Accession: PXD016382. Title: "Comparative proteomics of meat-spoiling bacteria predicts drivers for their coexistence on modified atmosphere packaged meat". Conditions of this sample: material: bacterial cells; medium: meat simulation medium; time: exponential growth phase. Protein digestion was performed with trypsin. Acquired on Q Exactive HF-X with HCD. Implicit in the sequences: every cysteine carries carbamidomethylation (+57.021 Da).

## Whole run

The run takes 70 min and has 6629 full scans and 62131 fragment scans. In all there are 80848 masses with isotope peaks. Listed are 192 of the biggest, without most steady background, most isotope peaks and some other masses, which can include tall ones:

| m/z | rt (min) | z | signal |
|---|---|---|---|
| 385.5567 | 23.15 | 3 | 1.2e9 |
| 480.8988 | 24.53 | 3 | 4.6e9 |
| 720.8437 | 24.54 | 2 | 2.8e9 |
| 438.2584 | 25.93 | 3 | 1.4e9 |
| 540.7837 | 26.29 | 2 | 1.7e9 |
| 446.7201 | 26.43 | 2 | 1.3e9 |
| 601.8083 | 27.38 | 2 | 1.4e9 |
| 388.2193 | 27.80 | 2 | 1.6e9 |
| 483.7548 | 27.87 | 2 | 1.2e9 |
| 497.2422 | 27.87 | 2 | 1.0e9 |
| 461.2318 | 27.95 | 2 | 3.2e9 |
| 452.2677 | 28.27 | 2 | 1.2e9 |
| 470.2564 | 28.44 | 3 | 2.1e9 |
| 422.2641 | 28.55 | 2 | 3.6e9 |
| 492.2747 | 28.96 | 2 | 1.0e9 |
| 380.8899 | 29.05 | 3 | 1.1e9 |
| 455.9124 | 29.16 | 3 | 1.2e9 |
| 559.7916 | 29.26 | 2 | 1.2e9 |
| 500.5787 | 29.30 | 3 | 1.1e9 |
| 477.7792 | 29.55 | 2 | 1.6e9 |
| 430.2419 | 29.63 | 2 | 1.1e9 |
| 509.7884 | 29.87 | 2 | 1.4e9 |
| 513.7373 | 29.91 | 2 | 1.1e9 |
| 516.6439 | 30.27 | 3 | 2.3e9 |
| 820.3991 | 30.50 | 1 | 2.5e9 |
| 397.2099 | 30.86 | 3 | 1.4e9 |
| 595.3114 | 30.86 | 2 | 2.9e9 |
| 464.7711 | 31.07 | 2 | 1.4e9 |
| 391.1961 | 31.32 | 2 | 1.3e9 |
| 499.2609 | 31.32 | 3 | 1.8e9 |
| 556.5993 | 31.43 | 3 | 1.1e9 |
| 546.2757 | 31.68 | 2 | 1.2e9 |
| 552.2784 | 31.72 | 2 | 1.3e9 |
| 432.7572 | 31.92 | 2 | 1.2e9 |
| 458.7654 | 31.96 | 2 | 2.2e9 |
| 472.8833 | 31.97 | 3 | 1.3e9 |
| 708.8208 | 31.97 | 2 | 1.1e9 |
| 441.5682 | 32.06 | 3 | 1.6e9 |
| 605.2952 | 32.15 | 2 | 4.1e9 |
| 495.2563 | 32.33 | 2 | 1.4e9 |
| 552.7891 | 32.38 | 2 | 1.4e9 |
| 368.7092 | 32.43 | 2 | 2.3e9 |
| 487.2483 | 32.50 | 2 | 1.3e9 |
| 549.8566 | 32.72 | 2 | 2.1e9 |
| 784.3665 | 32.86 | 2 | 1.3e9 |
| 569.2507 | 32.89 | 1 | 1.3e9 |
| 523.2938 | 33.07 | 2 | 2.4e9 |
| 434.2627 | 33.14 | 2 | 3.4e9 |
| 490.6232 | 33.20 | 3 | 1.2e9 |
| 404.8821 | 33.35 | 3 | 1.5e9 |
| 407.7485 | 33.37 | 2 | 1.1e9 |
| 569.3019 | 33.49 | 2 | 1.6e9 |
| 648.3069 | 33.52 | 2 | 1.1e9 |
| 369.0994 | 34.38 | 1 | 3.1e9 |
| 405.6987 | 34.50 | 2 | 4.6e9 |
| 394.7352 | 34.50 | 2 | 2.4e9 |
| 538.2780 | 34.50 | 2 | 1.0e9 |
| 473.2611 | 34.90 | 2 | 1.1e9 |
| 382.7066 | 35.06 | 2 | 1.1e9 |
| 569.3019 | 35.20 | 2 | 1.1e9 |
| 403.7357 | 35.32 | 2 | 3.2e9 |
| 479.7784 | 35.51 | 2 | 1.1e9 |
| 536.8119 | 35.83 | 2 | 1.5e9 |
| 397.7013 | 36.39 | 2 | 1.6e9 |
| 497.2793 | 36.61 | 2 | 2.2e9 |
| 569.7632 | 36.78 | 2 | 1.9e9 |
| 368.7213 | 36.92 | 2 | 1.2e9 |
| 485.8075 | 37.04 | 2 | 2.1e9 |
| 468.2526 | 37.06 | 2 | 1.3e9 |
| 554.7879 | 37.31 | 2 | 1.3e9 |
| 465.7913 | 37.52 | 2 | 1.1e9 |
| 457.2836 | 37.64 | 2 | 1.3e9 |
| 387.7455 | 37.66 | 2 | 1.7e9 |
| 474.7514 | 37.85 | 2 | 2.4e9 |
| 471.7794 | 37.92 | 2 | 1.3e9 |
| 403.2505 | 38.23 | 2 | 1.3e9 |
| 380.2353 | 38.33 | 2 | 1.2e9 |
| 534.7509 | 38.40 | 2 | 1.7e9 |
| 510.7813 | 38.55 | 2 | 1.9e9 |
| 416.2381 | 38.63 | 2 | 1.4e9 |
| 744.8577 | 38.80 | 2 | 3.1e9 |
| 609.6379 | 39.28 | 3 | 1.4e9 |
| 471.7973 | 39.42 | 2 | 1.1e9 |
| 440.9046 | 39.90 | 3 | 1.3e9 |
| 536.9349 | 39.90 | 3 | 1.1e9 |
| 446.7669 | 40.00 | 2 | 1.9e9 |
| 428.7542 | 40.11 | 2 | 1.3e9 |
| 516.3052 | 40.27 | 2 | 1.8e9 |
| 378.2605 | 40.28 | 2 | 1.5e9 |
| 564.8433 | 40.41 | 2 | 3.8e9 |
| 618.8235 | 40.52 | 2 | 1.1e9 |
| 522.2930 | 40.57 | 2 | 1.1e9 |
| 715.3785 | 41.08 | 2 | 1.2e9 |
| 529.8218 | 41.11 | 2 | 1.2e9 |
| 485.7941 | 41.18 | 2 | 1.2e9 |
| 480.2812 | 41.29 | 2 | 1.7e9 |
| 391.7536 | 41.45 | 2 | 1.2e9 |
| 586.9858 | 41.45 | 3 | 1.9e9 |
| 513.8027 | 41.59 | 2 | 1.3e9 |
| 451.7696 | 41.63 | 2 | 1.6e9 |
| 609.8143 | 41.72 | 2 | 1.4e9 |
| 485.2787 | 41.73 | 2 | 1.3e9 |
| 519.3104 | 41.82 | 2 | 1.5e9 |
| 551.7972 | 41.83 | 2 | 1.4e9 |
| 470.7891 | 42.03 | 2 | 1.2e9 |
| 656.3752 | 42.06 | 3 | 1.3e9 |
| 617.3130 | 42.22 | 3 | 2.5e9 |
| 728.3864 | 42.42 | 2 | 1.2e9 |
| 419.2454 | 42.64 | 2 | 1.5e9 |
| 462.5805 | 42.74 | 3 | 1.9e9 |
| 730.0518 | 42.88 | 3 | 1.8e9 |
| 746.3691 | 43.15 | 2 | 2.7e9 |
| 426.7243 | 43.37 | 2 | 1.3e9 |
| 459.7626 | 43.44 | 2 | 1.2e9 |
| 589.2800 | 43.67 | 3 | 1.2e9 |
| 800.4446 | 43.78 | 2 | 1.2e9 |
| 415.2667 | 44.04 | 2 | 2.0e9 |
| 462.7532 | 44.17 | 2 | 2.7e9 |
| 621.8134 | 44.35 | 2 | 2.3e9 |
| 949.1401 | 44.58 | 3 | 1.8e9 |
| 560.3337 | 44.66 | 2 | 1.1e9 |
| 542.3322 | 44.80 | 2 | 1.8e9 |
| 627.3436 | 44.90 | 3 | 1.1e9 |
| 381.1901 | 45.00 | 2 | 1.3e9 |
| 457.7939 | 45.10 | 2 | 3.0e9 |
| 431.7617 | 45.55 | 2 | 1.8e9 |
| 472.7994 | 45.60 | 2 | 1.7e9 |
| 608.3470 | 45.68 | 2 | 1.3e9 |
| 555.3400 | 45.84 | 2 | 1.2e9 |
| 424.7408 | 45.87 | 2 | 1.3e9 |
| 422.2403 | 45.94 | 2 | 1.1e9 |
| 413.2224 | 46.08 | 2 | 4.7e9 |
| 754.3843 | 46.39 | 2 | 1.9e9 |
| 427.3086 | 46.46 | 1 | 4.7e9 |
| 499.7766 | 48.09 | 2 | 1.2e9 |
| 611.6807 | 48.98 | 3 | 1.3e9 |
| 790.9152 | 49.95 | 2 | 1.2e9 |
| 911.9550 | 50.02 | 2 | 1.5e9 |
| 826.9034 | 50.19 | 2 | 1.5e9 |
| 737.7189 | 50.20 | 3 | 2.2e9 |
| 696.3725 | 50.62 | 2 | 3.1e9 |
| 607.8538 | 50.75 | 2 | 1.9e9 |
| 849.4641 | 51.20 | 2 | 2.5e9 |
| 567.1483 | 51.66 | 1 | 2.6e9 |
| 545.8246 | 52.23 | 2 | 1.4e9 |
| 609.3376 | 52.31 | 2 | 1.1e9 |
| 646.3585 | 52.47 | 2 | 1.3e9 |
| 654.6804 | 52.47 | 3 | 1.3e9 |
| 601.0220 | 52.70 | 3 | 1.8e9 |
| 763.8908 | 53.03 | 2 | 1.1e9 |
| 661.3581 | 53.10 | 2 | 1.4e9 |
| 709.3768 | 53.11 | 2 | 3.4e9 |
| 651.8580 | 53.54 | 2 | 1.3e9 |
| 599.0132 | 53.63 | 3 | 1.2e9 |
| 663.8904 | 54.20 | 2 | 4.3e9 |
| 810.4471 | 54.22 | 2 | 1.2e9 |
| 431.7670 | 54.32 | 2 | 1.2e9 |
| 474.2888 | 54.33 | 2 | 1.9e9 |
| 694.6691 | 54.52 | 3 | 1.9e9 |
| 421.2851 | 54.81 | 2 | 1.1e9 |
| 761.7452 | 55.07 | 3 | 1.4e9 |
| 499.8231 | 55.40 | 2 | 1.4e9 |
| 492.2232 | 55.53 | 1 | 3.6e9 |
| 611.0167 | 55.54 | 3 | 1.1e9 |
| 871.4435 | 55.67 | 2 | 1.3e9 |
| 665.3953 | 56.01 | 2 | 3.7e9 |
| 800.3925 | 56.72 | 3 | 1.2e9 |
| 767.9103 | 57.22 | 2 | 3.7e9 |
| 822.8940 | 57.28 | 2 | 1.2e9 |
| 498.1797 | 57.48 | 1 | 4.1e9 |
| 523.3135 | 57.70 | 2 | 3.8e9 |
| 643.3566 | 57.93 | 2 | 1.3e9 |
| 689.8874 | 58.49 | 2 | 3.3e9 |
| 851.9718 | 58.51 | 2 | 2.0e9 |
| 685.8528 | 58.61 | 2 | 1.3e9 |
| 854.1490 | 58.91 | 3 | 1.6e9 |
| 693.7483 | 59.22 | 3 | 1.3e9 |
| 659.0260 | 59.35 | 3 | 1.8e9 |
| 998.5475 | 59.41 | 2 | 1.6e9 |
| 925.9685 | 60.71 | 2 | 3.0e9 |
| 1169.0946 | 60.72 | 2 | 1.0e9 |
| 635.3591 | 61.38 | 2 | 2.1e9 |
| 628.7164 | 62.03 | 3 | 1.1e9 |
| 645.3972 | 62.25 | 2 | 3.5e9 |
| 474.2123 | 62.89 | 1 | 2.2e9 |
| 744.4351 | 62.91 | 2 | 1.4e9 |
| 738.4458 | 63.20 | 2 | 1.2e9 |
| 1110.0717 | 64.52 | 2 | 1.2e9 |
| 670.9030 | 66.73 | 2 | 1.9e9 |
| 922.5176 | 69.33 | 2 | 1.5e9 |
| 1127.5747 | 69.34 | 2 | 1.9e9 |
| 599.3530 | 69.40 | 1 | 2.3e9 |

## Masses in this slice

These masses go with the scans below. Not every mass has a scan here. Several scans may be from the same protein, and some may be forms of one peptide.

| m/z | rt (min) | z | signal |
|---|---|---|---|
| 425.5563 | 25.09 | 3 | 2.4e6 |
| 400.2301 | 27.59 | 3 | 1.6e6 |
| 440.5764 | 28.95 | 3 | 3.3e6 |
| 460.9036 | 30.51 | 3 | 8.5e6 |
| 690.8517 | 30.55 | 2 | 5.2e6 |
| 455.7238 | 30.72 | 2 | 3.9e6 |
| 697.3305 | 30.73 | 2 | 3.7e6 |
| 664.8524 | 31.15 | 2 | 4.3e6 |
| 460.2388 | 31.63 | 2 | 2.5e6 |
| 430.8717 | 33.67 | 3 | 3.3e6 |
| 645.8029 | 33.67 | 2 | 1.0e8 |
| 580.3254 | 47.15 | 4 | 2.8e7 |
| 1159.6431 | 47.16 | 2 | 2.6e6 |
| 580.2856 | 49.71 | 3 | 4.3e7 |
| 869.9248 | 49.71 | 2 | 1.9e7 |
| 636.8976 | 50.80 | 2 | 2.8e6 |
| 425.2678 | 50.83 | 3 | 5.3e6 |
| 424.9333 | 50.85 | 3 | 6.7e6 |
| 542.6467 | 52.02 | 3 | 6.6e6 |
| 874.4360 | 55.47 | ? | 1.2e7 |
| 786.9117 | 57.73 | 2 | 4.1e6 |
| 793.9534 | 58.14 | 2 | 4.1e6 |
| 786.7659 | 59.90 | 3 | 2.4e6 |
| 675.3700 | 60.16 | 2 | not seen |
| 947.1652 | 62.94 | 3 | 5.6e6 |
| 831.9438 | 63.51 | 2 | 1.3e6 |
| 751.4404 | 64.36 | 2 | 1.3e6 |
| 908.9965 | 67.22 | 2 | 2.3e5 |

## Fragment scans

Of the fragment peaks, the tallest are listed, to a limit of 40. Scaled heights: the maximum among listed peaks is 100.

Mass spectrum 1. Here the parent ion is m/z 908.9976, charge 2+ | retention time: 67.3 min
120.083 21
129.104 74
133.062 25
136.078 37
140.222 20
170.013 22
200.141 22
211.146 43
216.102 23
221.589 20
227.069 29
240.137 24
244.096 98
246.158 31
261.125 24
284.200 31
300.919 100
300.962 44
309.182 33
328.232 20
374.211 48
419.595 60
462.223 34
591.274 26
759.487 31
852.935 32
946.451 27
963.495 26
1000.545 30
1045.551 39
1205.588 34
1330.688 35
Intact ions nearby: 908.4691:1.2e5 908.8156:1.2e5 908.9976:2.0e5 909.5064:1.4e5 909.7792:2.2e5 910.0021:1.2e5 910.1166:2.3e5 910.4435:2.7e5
Ion assignments: y4 (462.22); y9 (1045.55); y12 +DAV (1330.69); b2 +IP (211.15); b3 +Y (374.21); b9 (1000.55); imm Y (136.08)
Match: IPYLDAVDLIIEKADE, 90%

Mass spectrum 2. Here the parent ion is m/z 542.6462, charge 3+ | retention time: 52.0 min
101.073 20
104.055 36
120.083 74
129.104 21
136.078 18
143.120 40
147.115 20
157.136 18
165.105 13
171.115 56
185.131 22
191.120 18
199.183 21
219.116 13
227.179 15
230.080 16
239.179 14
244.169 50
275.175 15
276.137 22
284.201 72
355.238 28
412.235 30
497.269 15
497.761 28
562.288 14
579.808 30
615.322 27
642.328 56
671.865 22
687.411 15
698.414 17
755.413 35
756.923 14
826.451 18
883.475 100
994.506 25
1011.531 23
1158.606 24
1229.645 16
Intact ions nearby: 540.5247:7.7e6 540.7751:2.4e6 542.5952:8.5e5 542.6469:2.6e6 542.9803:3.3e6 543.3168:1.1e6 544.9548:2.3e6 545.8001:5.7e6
Ion assignments: y1 +K (147.12); y2 +Q (275.18); y3 +H (412.24); y5 +TE (642.33); y6 +I (755.41); y7 +A (826.45); y8 +G (883.48); y9 +Q (1011.53); y10 +F (1158.61); y10++ (579.81); y11 +A (1229.65); y11++ (615.32); y12++ +L (671.87); y14++ +GI (756.92); b2 +IG (171.12); b3 +I (284.20); y1-H2O (129.10); y9-NH3 (994.51); y9-H2O++ (497.27); y9-NH3++ (497.76); a2 (143.12); int LA-CO (157.14); int LA (185.13); int AF-CO (191.12); int IL-CO (199.18); int AF (219.12); int IL (227.18); int FQ (276.14); int GILA (355.24); imm Q (101.07); imm F (120.08)
Match: IGILAFQGAITEHQK, 99%

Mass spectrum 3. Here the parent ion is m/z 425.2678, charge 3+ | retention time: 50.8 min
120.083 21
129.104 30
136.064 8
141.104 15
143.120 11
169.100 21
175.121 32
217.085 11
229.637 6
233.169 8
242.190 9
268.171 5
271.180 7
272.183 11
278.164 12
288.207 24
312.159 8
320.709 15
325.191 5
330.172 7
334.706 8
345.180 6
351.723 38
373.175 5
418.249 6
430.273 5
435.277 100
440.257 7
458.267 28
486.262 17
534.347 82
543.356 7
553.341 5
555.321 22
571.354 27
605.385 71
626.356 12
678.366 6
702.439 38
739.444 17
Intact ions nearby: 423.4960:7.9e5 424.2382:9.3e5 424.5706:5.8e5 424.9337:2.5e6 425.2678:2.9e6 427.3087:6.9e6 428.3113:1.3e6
Ion assignments: y1 +R (175.12); y2 +I (288.21); y3 +F (435.28); y4 +V (534.35); y5 +A (605.39); y6 +P (702.44); y6++ (351.72); b2 +IK (242.19); b4 +TD (458.27); b4++ (229.64); b5 +I (571.35); b6++ +P (334.71); b7 +A (739.44); y2-NH3 (271.18); y3-NH3 (418.25); b4-H2O (440.26); b5-H2O (553.34); a4 (430.27); a5 (543.36); int PA-CO (141.10); int PA (169.10); int TD (217.09); int PAV (268.17); int TDI-H2O (312.16); int TDI (330.17); int KTD (345.18); imm F (120.08)
Match: IKTDIPAVFIR as its M+1 isotope, 98%

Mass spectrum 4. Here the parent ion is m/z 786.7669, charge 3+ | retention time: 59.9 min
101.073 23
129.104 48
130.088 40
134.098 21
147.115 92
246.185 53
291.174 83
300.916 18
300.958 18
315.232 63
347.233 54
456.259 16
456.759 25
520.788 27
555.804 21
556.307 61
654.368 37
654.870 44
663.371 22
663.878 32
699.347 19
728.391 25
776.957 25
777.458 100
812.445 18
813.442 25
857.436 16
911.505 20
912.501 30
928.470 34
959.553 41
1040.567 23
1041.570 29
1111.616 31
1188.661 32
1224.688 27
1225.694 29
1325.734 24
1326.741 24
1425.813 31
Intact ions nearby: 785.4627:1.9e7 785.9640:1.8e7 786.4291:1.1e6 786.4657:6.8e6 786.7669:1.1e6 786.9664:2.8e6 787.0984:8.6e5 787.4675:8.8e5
Ion assignments: y1 +K (147.12); y8 (959.55); y10 +TQ (1188.66); b6 (728.39); b7 +E (857.44); b8 +A (928.47); y1-H2O (129.10); y1-NH3 (130.09); imm Q (101.07)
Match: DKEELIEALQTQDETLQLLK as its M+1 isotope, 90%

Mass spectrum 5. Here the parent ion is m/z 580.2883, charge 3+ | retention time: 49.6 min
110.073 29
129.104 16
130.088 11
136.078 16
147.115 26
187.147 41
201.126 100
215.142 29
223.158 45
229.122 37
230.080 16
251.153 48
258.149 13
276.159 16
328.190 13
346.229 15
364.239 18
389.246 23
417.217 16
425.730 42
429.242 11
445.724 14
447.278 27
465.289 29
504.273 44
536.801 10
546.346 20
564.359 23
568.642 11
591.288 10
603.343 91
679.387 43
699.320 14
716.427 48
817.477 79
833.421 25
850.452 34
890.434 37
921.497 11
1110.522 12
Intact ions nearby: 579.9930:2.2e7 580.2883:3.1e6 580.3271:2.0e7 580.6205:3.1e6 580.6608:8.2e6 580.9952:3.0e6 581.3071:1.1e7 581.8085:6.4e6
Ion assignments: y6 (833.42); y6++ (417.22); y7 +G (890.43); y7++ (445.72); y9 +GY (1110.52); y10++ +A (591.29); y12++ +TD (699.32); b2 +DI (229.12); a2 (201.13); imm H (110.07); imm Y (136.08)
Match: DIITDAGYGPYFNHR, 90%
Further peaks fit a co-eluting peptide: HILTVDNGATIVDLEK (3+, m/z 579.99): y1 (147.12); b2 (251.15); y2 (276.16); b3 (364.24); y3 (389.25); b4 (465.29); y4 (504.27); b5 (564.36); y5 (603.34); b6 (679.39); y6 (716.43); y7 (817.48); b8 (850.45); b9 (921.50)

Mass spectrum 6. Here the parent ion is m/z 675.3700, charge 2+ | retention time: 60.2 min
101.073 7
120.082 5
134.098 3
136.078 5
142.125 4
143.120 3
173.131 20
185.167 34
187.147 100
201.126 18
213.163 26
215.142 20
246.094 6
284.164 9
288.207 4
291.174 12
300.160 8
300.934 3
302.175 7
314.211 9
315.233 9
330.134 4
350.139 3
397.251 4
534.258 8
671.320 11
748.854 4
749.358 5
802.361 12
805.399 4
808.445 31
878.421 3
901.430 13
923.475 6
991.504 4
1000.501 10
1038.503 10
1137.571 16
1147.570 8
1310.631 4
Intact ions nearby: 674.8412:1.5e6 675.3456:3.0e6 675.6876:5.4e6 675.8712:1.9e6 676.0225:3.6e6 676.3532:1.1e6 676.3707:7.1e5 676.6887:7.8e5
Ion assignments: y2 +IR (288.21); y6 (808.45); y7 +D (923.48); y8 +D (1038.50); y9 +V (1137.57); b2 +LV (213.16); a2 (185.17); int VDD (330.13); imm F (120.08)
Match: LVVDDPFFEIR, 99%
Further peaks fit a co-eluting peptide: TISILADYFVVMHGNSEK (3+, m/z 675.35): b2 (215.14); b3 (302.18); y5 (534.26); y6 (671.32); y7 (802.36); y8 (901.43); y9 (1000.50); y10 (1147.57); y11 (1310.63)

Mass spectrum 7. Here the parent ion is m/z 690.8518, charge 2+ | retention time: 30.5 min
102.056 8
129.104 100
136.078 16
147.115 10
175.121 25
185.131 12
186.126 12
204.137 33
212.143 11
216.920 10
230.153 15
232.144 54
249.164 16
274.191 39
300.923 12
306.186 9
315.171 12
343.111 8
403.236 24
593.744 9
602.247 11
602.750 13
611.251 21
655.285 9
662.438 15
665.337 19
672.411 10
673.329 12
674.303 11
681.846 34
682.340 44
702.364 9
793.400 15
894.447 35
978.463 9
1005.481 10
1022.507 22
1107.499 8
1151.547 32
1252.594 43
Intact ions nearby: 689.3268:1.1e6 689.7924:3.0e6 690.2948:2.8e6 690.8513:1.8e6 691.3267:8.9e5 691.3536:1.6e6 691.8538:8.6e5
Ion assignments: y1 +R (175.12); y2 +V (274.19); y3 +E (403.24); y5 +FD (665.34); y6 +Q (793.40); y7 +T (894.45); y8 +Q (1022.51); y9 +E (1151.55); y10 +T (1252.59); b2 +KT (230.15); b8 (978.46); b9 +E (1107.50); y8-NH3 (1005.48); b2-H2O (212.14); precursor-H2O++ (681.85); precursor-NH3++ (682.34); imm E (102.06)
Match: KTEQTQFDEVR, 99%

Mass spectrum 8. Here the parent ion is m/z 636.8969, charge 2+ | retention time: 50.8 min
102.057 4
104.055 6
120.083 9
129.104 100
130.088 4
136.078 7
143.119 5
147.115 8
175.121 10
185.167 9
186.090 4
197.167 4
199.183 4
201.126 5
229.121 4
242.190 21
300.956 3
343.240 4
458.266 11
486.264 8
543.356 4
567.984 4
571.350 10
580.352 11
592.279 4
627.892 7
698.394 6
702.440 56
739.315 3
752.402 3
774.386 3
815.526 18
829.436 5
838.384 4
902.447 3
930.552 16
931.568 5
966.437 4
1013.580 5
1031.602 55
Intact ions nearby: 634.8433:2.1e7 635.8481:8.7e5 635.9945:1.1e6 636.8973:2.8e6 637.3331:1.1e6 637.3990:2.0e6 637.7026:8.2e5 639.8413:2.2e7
Ion assignments: y1 +R (175.12); y6 (702.44); y7 +I (815.53); y8 +D (930.55); y9 +T (1031.60); y10++ +K (580.35); b2 +IK (242.19); b3 +T (343.24); b4 +D (458.27); b5 +I (571.35); a5 (543.36); precursor-H2O++ (627.89); int DI-CO (201.13); int DI (229.12); imm F (120.08)
Match: IKTDIPAVFIR, 99%

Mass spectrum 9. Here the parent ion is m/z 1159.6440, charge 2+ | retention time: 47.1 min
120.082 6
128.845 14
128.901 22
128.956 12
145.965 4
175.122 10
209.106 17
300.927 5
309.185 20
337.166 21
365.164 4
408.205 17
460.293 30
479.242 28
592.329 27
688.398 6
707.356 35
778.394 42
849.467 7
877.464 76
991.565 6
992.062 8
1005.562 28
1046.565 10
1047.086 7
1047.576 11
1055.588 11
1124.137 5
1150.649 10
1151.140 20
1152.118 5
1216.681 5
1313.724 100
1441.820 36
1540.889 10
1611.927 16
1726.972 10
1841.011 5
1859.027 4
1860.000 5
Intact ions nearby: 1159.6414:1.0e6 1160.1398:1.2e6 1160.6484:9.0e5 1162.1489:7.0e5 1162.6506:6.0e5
Ion assignments: y1 +R (175.12); y4 +TIA (460.29); y10 (1046.57); y12 +GI (1216.68); y13 +P (1313.72); y14 +K (1441.82); y15 +V (1540.89); y16 +A (1611.93); y17 +D (1726.97); y20++ +AAL (991.57); y21++ +Q (1055.59); b2 +AH (209.11); b3 +Q (337.17); b4 +A (408.21); b5 +A (479.24); b6 +L (592.33); b7 +D (707.36); b8 +A (778.39); b9 +V (877.46); b10 +K (1005.56); y21-NH3++ (1047.09); a9 (849.47); y20++ isotope (992.06); y10 isotope (1047.58)
Match: AHQAALDAVKPGITAGELDTIAR, 99%

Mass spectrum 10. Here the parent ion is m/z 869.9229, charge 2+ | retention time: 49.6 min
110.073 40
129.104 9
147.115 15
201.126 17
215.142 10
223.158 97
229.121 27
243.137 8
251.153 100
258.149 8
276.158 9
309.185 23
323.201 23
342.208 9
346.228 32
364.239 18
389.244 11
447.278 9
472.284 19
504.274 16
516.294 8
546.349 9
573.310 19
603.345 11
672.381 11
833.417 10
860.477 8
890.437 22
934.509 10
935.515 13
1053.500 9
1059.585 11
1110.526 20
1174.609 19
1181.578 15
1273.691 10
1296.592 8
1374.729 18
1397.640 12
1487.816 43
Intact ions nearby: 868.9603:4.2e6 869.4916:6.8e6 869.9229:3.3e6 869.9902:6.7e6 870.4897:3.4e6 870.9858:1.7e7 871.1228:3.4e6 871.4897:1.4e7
The same neutral mass as scan 5, at another charge and at about the same time. The peaks in common include scan 5's b2, y6, y7 and y9.
Ion assignments: y6 (833.42); y7 +G (890.44); y8 +Y (1053.50); y9 +G (1110.53); y11 +DA (1296.59); y12 +T (1397.64); b2 +DI (229.12); b3 +I (342.21); a2 (201.13); imm H (110.07)
Match: DIITDAGYGPYFNHR, 99%
Further peaks fit a co-eluting peptide: HILTVDNGATIVDLEK (2+, m/z 869.49): y1 (147.12); b2 (251.15); y2 (276.16); b3 (364.24); y3 (389.24); y4 (504.27); y5 (603.35); y10 (1059.59); y11 (1174.61); y13 (1374.73); y14 (1487.82)

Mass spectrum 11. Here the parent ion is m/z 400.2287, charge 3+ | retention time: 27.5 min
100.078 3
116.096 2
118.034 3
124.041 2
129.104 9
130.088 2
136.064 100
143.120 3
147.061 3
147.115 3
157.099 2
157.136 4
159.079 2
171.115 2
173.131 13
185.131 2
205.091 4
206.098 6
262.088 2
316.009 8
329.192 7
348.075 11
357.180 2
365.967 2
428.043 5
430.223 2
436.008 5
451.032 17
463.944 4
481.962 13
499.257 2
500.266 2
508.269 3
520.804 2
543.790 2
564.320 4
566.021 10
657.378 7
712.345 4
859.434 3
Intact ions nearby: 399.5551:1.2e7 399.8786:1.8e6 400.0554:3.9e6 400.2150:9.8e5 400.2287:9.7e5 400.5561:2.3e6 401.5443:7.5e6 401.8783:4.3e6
Ion assignments: y1 +K (147.12); y9++ (520.80); y10++ +S (564.32); b2 +AS (159.08); y1-NH3 (130.09)
Match: ASGRVPEINQK, 35%

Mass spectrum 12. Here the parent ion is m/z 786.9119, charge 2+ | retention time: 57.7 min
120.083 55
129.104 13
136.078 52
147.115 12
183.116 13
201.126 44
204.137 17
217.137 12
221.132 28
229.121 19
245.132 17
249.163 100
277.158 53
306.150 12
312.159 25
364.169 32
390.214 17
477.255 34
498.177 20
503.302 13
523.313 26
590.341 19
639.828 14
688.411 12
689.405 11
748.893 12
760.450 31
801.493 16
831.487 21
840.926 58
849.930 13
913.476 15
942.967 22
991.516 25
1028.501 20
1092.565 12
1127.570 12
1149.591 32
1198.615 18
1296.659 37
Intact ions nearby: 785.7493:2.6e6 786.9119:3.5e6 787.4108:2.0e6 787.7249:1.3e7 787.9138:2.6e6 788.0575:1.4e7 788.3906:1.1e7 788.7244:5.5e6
Ion assignments: y1 +K (147.12); y2 +G (204.14); y3 +C (364.17); y4 +L (477.26); y5 +I (590.34); y7 +GL (760.45); y8 +A (831.49); y9 +C (991.52); y10 +T (1092.57); y11 +G (1149.59); y12 +F (1296.66); b2 +YI (277.16); y1-H2O (129.10); y12-H2O++ (639.83); a2 (249.16); int FGT (306.15); imm F (120.08); imm Y (136.08)
Match: YIFGTCAGLILCGK, 99%

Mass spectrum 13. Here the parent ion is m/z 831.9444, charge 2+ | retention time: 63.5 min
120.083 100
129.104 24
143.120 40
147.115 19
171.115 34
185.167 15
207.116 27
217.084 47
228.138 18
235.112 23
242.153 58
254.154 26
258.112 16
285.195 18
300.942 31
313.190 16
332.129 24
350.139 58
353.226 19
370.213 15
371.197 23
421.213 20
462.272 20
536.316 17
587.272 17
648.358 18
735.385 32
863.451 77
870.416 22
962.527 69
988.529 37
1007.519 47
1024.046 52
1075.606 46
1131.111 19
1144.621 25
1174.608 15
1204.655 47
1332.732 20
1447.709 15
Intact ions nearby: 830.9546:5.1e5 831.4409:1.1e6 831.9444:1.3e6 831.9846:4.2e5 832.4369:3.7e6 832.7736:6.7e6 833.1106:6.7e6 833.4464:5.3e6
Ion assignments: y4 (462.27); y5 +W (648.36); y6 +S (735.39); y7 +Q (863.45); y8 +V (962.53); y9 +L (1075.61); y10 +E (1204.66); y11 +Q (1332.73); b2 +SE (217.08); b5 +LQE (587.27); int ELQ (371.20)
Match: SELQELVQSWSSLR as its M+1 isotope, 99%

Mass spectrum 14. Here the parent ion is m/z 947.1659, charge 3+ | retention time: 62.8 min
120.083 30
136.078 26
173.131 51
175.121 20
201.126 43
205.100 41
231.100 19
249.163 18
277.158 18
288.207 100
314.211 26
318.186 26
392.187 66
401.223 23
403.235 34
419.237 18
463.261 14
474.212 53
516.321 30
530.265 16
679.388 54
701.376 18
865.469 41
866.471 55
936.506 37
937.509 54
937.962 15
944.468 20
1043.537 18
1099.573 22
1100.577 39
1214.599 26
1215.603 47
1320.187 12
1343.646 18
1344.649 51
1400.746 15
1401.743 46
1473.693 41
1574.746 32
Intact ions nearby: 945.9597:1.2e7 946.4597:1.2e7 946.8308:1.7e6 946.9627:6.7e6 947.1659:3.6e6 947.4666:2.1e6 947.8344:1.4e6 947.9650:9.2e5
Ion assignments: y7 (944.47); y8 +V (1043.54); b2 +TV (201.13); b3 +L (314.21); a2 (173.13); imm F (120.08); imm Y (136.08)
Match: TVLVTSFHPELTDNLQVMNYFIEK as its M+1 isotope, 50%

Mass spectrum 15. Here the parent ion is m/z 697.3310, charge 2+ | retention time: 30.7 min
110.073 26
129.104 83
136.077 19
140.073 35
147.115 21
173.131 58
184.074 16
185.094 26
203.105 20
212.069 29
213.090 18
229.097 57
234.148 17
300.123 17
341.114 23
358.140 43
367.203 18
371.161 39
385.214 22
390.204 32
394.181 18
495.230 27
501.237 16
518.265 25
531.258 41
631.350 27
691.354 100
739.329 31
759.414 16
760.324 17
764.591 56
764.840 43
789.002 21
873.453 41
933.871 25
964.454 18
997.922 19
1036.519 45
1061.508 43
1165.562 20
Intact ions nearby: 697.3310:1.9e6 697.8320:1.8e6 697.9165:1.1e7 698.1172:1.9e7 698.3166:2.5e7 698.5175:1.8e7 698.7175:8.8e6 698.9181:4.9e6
Ion assignments: y1 +K (147.12); y3 +NE (390.20); y4 +Q (518.27); y5 +L (631.35); y6 +Q (759.41); y7 +N (873.45); y8 +Y (1036.52); y9 +E (1165.56); b2 +NN (229.10); b3 +E (358.14); y1-H2O (129.10); y4-NH3 (501.24); b2-NH3 (212.07); b3-NH3 (341.11); imm Y (136.08)
Match: NNEYNQLQNEK, 99%

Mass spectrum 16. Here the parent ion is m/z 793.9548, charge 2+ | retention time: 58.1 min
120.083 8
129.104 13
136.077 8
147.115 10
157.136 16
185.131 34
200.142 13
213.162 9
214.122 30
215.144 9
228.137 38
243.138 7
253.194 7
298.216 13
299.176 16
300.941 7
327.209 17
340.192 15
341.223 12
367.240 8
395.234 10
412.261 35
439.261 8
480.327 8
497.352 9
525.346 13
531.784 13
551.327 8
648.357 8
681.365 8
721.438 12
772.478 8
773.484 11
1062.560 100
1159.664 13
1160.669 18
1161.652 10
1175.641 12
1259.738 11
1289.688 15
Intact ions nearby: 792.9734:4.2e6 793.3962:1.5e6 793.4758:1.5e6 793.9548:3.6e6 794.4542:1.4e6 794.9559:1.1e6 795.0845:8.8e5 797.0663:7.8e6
Ion assignments: y1 +K (147.12); y4 +YQL (551.33); y6 +GL (721.44); y9 +PED (1062.56); y9++ (531.78); y10 +L (1175.64); y11 +N (1289.69); b2 +AL (185.13); b3 +I (298.22); b4 +N (412.26); b5 +L (525.35); y1-H2O (129.10); b4-NH3 (395.23); a2 (157.14); a5 (497.35); int IN-CO (200.14); int IN (228.14); int LPE (340.19); int LIN (341.22); imm Y (136.08)
Match: ALINLPEDGLYQLK, 99%

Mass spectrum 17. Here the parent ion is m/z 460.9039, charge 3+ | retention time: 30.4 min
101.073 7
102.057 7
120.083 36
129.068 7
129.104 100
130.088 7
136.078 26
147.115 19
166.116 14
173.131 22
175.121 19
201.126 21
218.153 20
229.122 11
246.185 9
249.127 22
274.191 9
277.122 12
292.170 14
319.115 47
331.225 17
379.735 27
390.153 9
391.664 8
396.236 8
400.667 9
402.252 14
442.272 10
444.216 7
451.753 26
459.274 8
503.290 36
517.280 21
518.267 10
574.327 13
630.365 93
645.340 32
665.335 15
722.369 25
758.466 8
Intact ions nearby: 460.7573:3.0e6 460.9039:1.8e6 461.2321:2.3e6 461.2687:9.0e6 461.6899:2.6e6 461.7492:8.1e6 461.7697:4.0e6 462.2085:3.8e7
The same neutral mass as scan 7, at another charge and at about the same time. Shared peaks include scan 7's y1, y2 and y5.
Ion assignments: y1 +R (175.12); y2 +V (274.19); y4 +DE (518.27); y5 +F (665.34); imm F (120.08)
Match: KTEQTQFDEVR, 90%

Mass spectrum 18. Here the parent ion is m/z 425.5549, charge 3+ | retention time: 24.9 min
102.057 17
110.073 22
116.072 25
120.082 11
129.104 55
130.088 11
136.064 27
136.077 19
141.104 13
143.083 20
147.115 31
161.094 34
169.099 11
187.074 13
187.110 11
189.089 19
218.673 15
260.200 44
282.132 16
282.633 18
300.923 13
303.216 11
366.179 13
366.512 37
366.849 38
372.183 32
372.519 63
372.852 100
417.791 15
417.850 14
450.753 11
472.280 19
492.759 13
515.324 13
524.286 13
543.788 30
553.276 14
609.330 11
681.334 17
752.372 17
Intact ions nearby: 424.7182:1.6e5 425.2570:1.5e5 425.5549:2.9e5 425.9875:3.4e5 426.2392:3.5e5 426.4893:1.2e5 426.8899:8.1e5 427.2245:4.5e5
Ion assignments: y1 +K (147.12); y2 +L (260.20); y4 +PD (472.28); y5 +H (609.33); y7++ +YK (450.75); y9++ +GE (543.79); b2 +ST (189.09); y1-H2O (129.10); y1-NH3 (130.09); a2 (161.09); imm E (102.06); imm H (110.07); imm Y (136.08)
Match: STGEYKHPDLK, 99%

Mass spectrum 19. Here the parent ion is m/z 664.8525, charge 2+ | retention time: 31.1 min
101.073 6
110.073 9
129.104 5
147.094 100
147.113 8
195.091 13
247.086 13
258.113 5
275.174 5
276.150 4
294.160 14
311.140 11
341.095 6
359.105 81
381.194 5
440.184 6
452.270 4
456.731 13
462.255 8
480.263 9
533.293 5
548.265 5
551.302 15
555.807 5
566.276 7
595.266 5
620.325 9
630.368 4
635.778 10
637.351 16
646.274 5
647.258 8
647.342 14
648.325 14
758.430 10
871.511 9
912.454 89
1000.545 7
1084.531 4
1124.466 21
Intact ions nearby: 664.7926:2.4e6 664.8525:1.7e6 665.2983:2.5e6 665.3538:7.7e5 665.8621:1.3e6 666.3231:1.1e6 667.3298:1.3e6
Ion assignments: y1 +K (147.11); y2 +Q (275.17); y5 +NQI (630.37); y6 +Q (758.43); y7 +I (871.51); y8 +E (1000.55); y1-H2O (129.10); y9-H2O++ (555.81); b3-H2O (311.14); b4-H2O (440.18); imm Q (101.07)
Match: EAQEIQNQIQK, 90%

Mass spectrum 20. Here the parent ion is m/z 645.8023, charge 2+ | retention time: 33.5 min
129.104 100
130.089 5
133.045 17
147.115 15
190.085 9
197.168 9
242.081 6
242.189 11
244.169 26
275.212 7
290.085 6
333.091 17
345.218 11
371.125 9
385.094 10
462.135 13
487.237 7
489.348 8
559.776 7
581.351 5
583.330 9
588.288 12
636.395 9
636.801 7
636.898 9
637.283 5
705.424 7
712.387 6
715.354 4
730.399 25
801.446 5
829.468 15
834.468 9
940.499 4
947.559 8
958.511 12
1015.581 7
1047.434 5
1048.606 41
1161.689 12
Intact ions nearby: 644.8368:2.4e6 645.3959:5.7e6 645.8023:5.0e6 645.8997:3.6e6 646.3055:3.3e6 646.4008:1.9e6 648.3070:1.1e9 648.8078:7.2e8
Ion assignments: y1 +K (147.12); y2 +P (244.17); y3 +T (345.22); y5 +TH (583.33); y6 +F (730.40); y7 +V (829.47); y8 +E (958.51); y9++ +C (559.78); y10++ +G (588.29); b3 +DGC (333.09); b4 +E (462.14); b9 (1047.43); y1-H2O (129.10); y1-NH3 (130.09); y6-H2O (712.39); y8-H2O (940.50); precursor-H2O++ (636.80); precursor-NH3++ (637.28); int FTHT (487.24); imm C(cam) (133.05)
Match: DGCEVFTHTPK, 99%
Further peaks fit a co-eluting peptide: KITLETDTLKK (2+, m/z 645.40): b2 (242.19); y2 (275.21); y4 (489.35); y6 (705.42); b7 (801.45); y7 (834.47); y8 (947.56); b9 (1015.58); y9 (1048.61); y10 (1161.69)

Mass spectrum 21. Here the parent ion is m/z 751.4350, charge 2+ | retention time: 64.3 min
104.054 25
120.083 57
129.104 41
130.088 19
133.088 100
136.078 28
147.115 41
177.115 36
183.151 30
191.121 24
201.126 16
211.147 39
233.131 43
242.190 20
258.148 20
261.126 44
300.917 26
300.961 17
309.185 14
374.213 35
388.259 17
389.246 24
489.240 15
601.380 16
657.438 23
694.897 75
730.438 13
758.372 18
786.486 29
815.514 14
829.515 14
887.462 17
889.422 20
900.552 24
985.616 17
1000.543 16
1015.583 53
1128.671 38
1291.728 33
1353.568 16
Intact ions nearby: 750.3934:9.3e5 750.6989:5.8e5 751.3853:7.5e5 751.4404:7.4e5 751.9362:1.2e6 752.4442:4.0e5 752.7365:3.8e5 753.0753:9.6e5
Relative to scan 1, this peptide measures about 315.13 Da lighter. The peaks in common include that scan's b2, b3 and b9. Moved by the same mass: scan 1's y9 to 730.44 (y6 here), y12 to 1015.58 (y9 here).
Ion assignments: y1 +K (147.12); y3 +IE (389.25); y6 +DLI (730.44); y7 +V (829.52); y8 +A (900.55); y9 +D (1015.58); y10 +L (1128.67); y11 +Y (1291.73); y12++ +P (694.90); b2 +IP (211.15); b3 +Y (374.21); b8 (887.46); b9 +L (1000.54); y1-H2O (129.10); y1-NH3 (130.09); y2-H2O (258.15); a2 (183.15); int PY-CO (233.13); int PY (261.13); int PYLD (489.24); imm Y (136.08)
Match: IPYLDAVDLIIEK, 90%

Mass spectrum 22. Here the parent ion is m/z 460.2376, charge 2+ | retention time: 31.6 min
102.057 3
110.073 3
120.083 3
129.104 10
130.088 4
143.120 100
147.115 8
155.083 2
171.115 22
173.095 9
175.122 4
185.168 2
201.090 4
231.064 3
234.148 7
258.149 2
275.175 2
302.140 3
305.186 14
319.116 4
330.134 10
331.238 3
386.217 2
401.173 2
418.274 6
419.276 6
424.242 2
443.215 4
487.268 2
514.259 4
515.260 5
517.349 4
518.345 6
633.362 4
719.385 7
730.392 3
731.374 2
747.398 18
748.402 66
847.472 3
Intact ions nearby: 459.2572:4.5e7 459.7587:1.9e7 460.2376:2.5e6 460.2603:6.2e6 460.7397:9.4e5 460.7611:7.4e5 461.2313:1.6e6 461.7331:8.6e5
Ion assignments: -
Match: unassigned

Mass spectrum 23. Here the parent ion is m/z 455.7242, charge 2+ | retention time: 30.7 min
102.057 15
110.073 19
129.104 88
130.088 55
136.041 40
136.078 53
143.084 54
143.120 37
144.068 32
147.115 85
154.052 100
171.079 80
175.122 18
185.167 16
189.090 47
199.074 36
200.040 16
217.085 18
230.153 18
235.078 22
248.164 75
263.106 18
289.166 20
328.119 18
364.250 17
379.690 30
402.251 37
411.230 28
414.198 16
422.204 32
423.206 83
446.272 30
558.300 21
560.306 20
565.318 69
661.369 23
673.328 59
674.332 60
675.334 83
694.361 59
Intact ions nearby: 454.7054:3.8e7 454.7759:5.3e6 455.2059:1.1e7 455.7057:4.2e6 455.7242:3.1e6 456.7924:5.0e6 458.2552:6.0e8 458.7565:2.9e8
Ion assignments: y1 +R (175.12); y2 +N (289.17); y3 +L (402.25); y4 +Y (565.32); y5 +E (694.36); b2 +DT (217.09); b2-H2O (199.07); b3-H2O (328.12); a2 (189.09); imm E (102.06); imm Y (136.08)
Match: DTEYLNR, 98%

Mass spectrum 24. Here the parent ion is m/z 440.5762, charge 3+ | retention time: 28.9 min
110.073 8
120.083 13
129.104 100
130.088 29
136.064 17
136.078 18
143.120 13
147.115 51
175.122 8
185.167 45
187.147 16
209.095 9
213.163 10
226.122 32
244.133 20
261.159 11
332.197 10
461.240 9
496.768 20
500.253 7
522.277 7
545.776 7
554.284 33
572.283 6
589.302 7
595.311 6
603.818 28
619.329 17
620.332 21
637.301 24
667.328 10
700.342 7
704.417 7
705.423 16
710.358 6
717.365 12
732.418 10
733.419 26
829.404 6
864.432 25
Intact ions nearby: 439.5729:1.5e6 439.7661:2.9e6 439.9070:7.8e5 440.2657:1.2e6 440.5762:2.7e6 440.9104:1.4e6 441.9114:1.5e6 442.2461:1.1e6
Ion assignments: y1 +K (147.12); y2 +N (261.16); y3 +A (332.20); y4 +E (461.24); y5 +Q (589.30); y6 +Q (717.37); y7 +F (864.43); y8++ +K (496.77); y9++ +D (554.28); y10++ +V (603.82); b2 +IV (213.16); y1-H2O (129.10); y1-NH3 (130.09); y2-NH3 (244.13); y6-NH3 (700.34); a2 (185.17); imm F (120.08)
Match: IVDKFQQEANK, 99%

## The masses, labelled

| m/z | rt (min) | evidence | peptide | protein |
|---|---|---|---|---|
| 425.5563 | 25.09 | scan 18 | STGEYKHPDLK | Helix-turn-helix domain-containing protein (A0AAW9JZB7) |
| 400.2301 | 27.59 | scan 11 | ASGRVPEINQK (only a guess) | AAA family ATPase (A0AAW9JU43), if the peptide is right |
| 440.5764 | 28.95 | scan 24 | IVDKFQQEANK | AAA family ATPase (A0AAW9JU43) |
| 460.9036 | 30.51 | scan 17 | KTEQTQFDEVR | pdxT |
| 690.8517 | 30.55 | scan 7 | KTEQTQFDEVR | pdxT |
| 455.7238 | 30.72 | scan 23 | DTEYLNR | Helix-turn-helix domain-containing protein (A0AAW9JZB7) |
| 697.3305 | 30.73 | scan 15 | NNEYNQLQNEK | AAA family ATPase (A0AAW9JU43) |
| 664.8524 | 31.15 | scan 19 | EAQEIQNQIQK | AAA family ATPase (A0AAW9JU43) |
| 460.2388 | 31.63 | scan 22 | unlabelled | - |
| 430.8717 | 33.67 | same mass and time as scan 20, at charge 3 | DGCEVFTHTPK | Xaa-Pro peptidase family protein (A0AAW9K7V1) |
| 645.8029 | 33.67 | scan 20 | DGCEVFTHTPK | Xaa-Pro peptidase family protein (A0AAW9K7V1) |
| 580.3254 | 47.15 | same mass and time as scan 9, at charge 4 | AHQAALDAVKPGITAGELDTIAR | Xaa-Pro peptidase family protein (A0AAW9K7V1) |
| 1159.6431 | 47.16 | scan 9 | AHQAALDAVKPGITAGELDTIAR | Xaa-Pro peptidase family protein (A0AAW9K7V1) |
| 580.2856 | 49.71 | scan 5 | DIITDAGYGPYFNHR | Xaa-Pro peptidase family protein (A0AAW9K7V1) |
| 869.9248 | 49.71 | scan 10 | DIITDAGYGPYFNHR | Xaa-Pro peptidase family protein (A0AAW9K7V1) |
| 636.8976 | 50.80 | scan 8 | IKTDIPAVFIR | pdxT |
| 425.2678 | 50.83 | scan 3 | IKTDIPAVFIR as its M+1 isotope | pdxT |
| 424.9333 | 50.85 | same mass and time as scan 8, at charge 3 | IKTDIPAVFIR | pdxT |
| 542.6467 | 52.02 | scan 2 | IGILAFQGAITEHQK | pdxT |
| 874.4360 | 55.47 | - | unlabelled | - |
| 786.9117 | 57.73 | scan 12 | YIFGTCAGLILCGK | pdxT |
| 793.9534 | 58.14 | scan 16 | ALINLPEDGLYQLK | AAA family ATPase (A0AAW9JU43) |
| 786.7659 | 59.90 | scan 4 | DKEELIEALQTQDETLQLLK as its M+1 isotope | AAA family ATPase (A0AAW9JU43) |
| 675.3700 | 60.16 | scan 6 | LVVDDPFFEIR | AAA family ATPase (A0AAW9JU43) |
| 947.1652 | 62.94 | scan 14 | TVLVTSFHPELTDNLQVMNYFIEK as its M+1 isotope (only a guess) | pdxT, if the peptide is right |
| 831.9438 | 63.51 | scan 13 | SELQELVQSWSSLR as its M+1 isotope | AAA family ATPase (A0AAW9JU43) |
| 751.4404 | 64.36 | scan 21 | IPYLDAVDLIIEK | recU |
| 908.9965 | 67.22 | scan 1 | IPYLDAVDLIIEKADE | recU |

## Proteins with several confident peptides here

- Scans 1 and 21: 2 peptides of Holliday junction resolvase RecU (recU, A0AAW9KBH4). These scans cover residues 191-206 of its 206 residues.
- Scans 2, 3, 7, 8, 12 and 17: 4 peptides of Pyridoxal 5'-phosphate synthase subunit PdxT (pdxT, A0AAW9K801). These scans cover residues 3-17, 73-97 and 126-136 of its 191 residues. Scan 14 may belong here too.
- Scans 4, 6, 13, 15, 16, 19 and 24: 7 peptides of AAA family ATPase (RAK27_15585, A0AAW9JU43). These scans cover residues 162-172, 204-214, 250-260, 262-275, 572-582, 723-742 and 780-793 of its 935 residues. Scan 11 may belong here too.
- Scans 5, 9, 10 and 20: 3 peptides of Xaa-Pro peptidase family protein (RAK27_06800, A0AAW9K7V1). These scans cover residues 259-296 and 350-360 of its 366 residues.
- Scans 18 and 23: 2 peptides of Helix-turn-helix domain-containing protein (RAK27_15050, A0AAW9JZB7). These scans cover residues 170-187 of its 479 residues.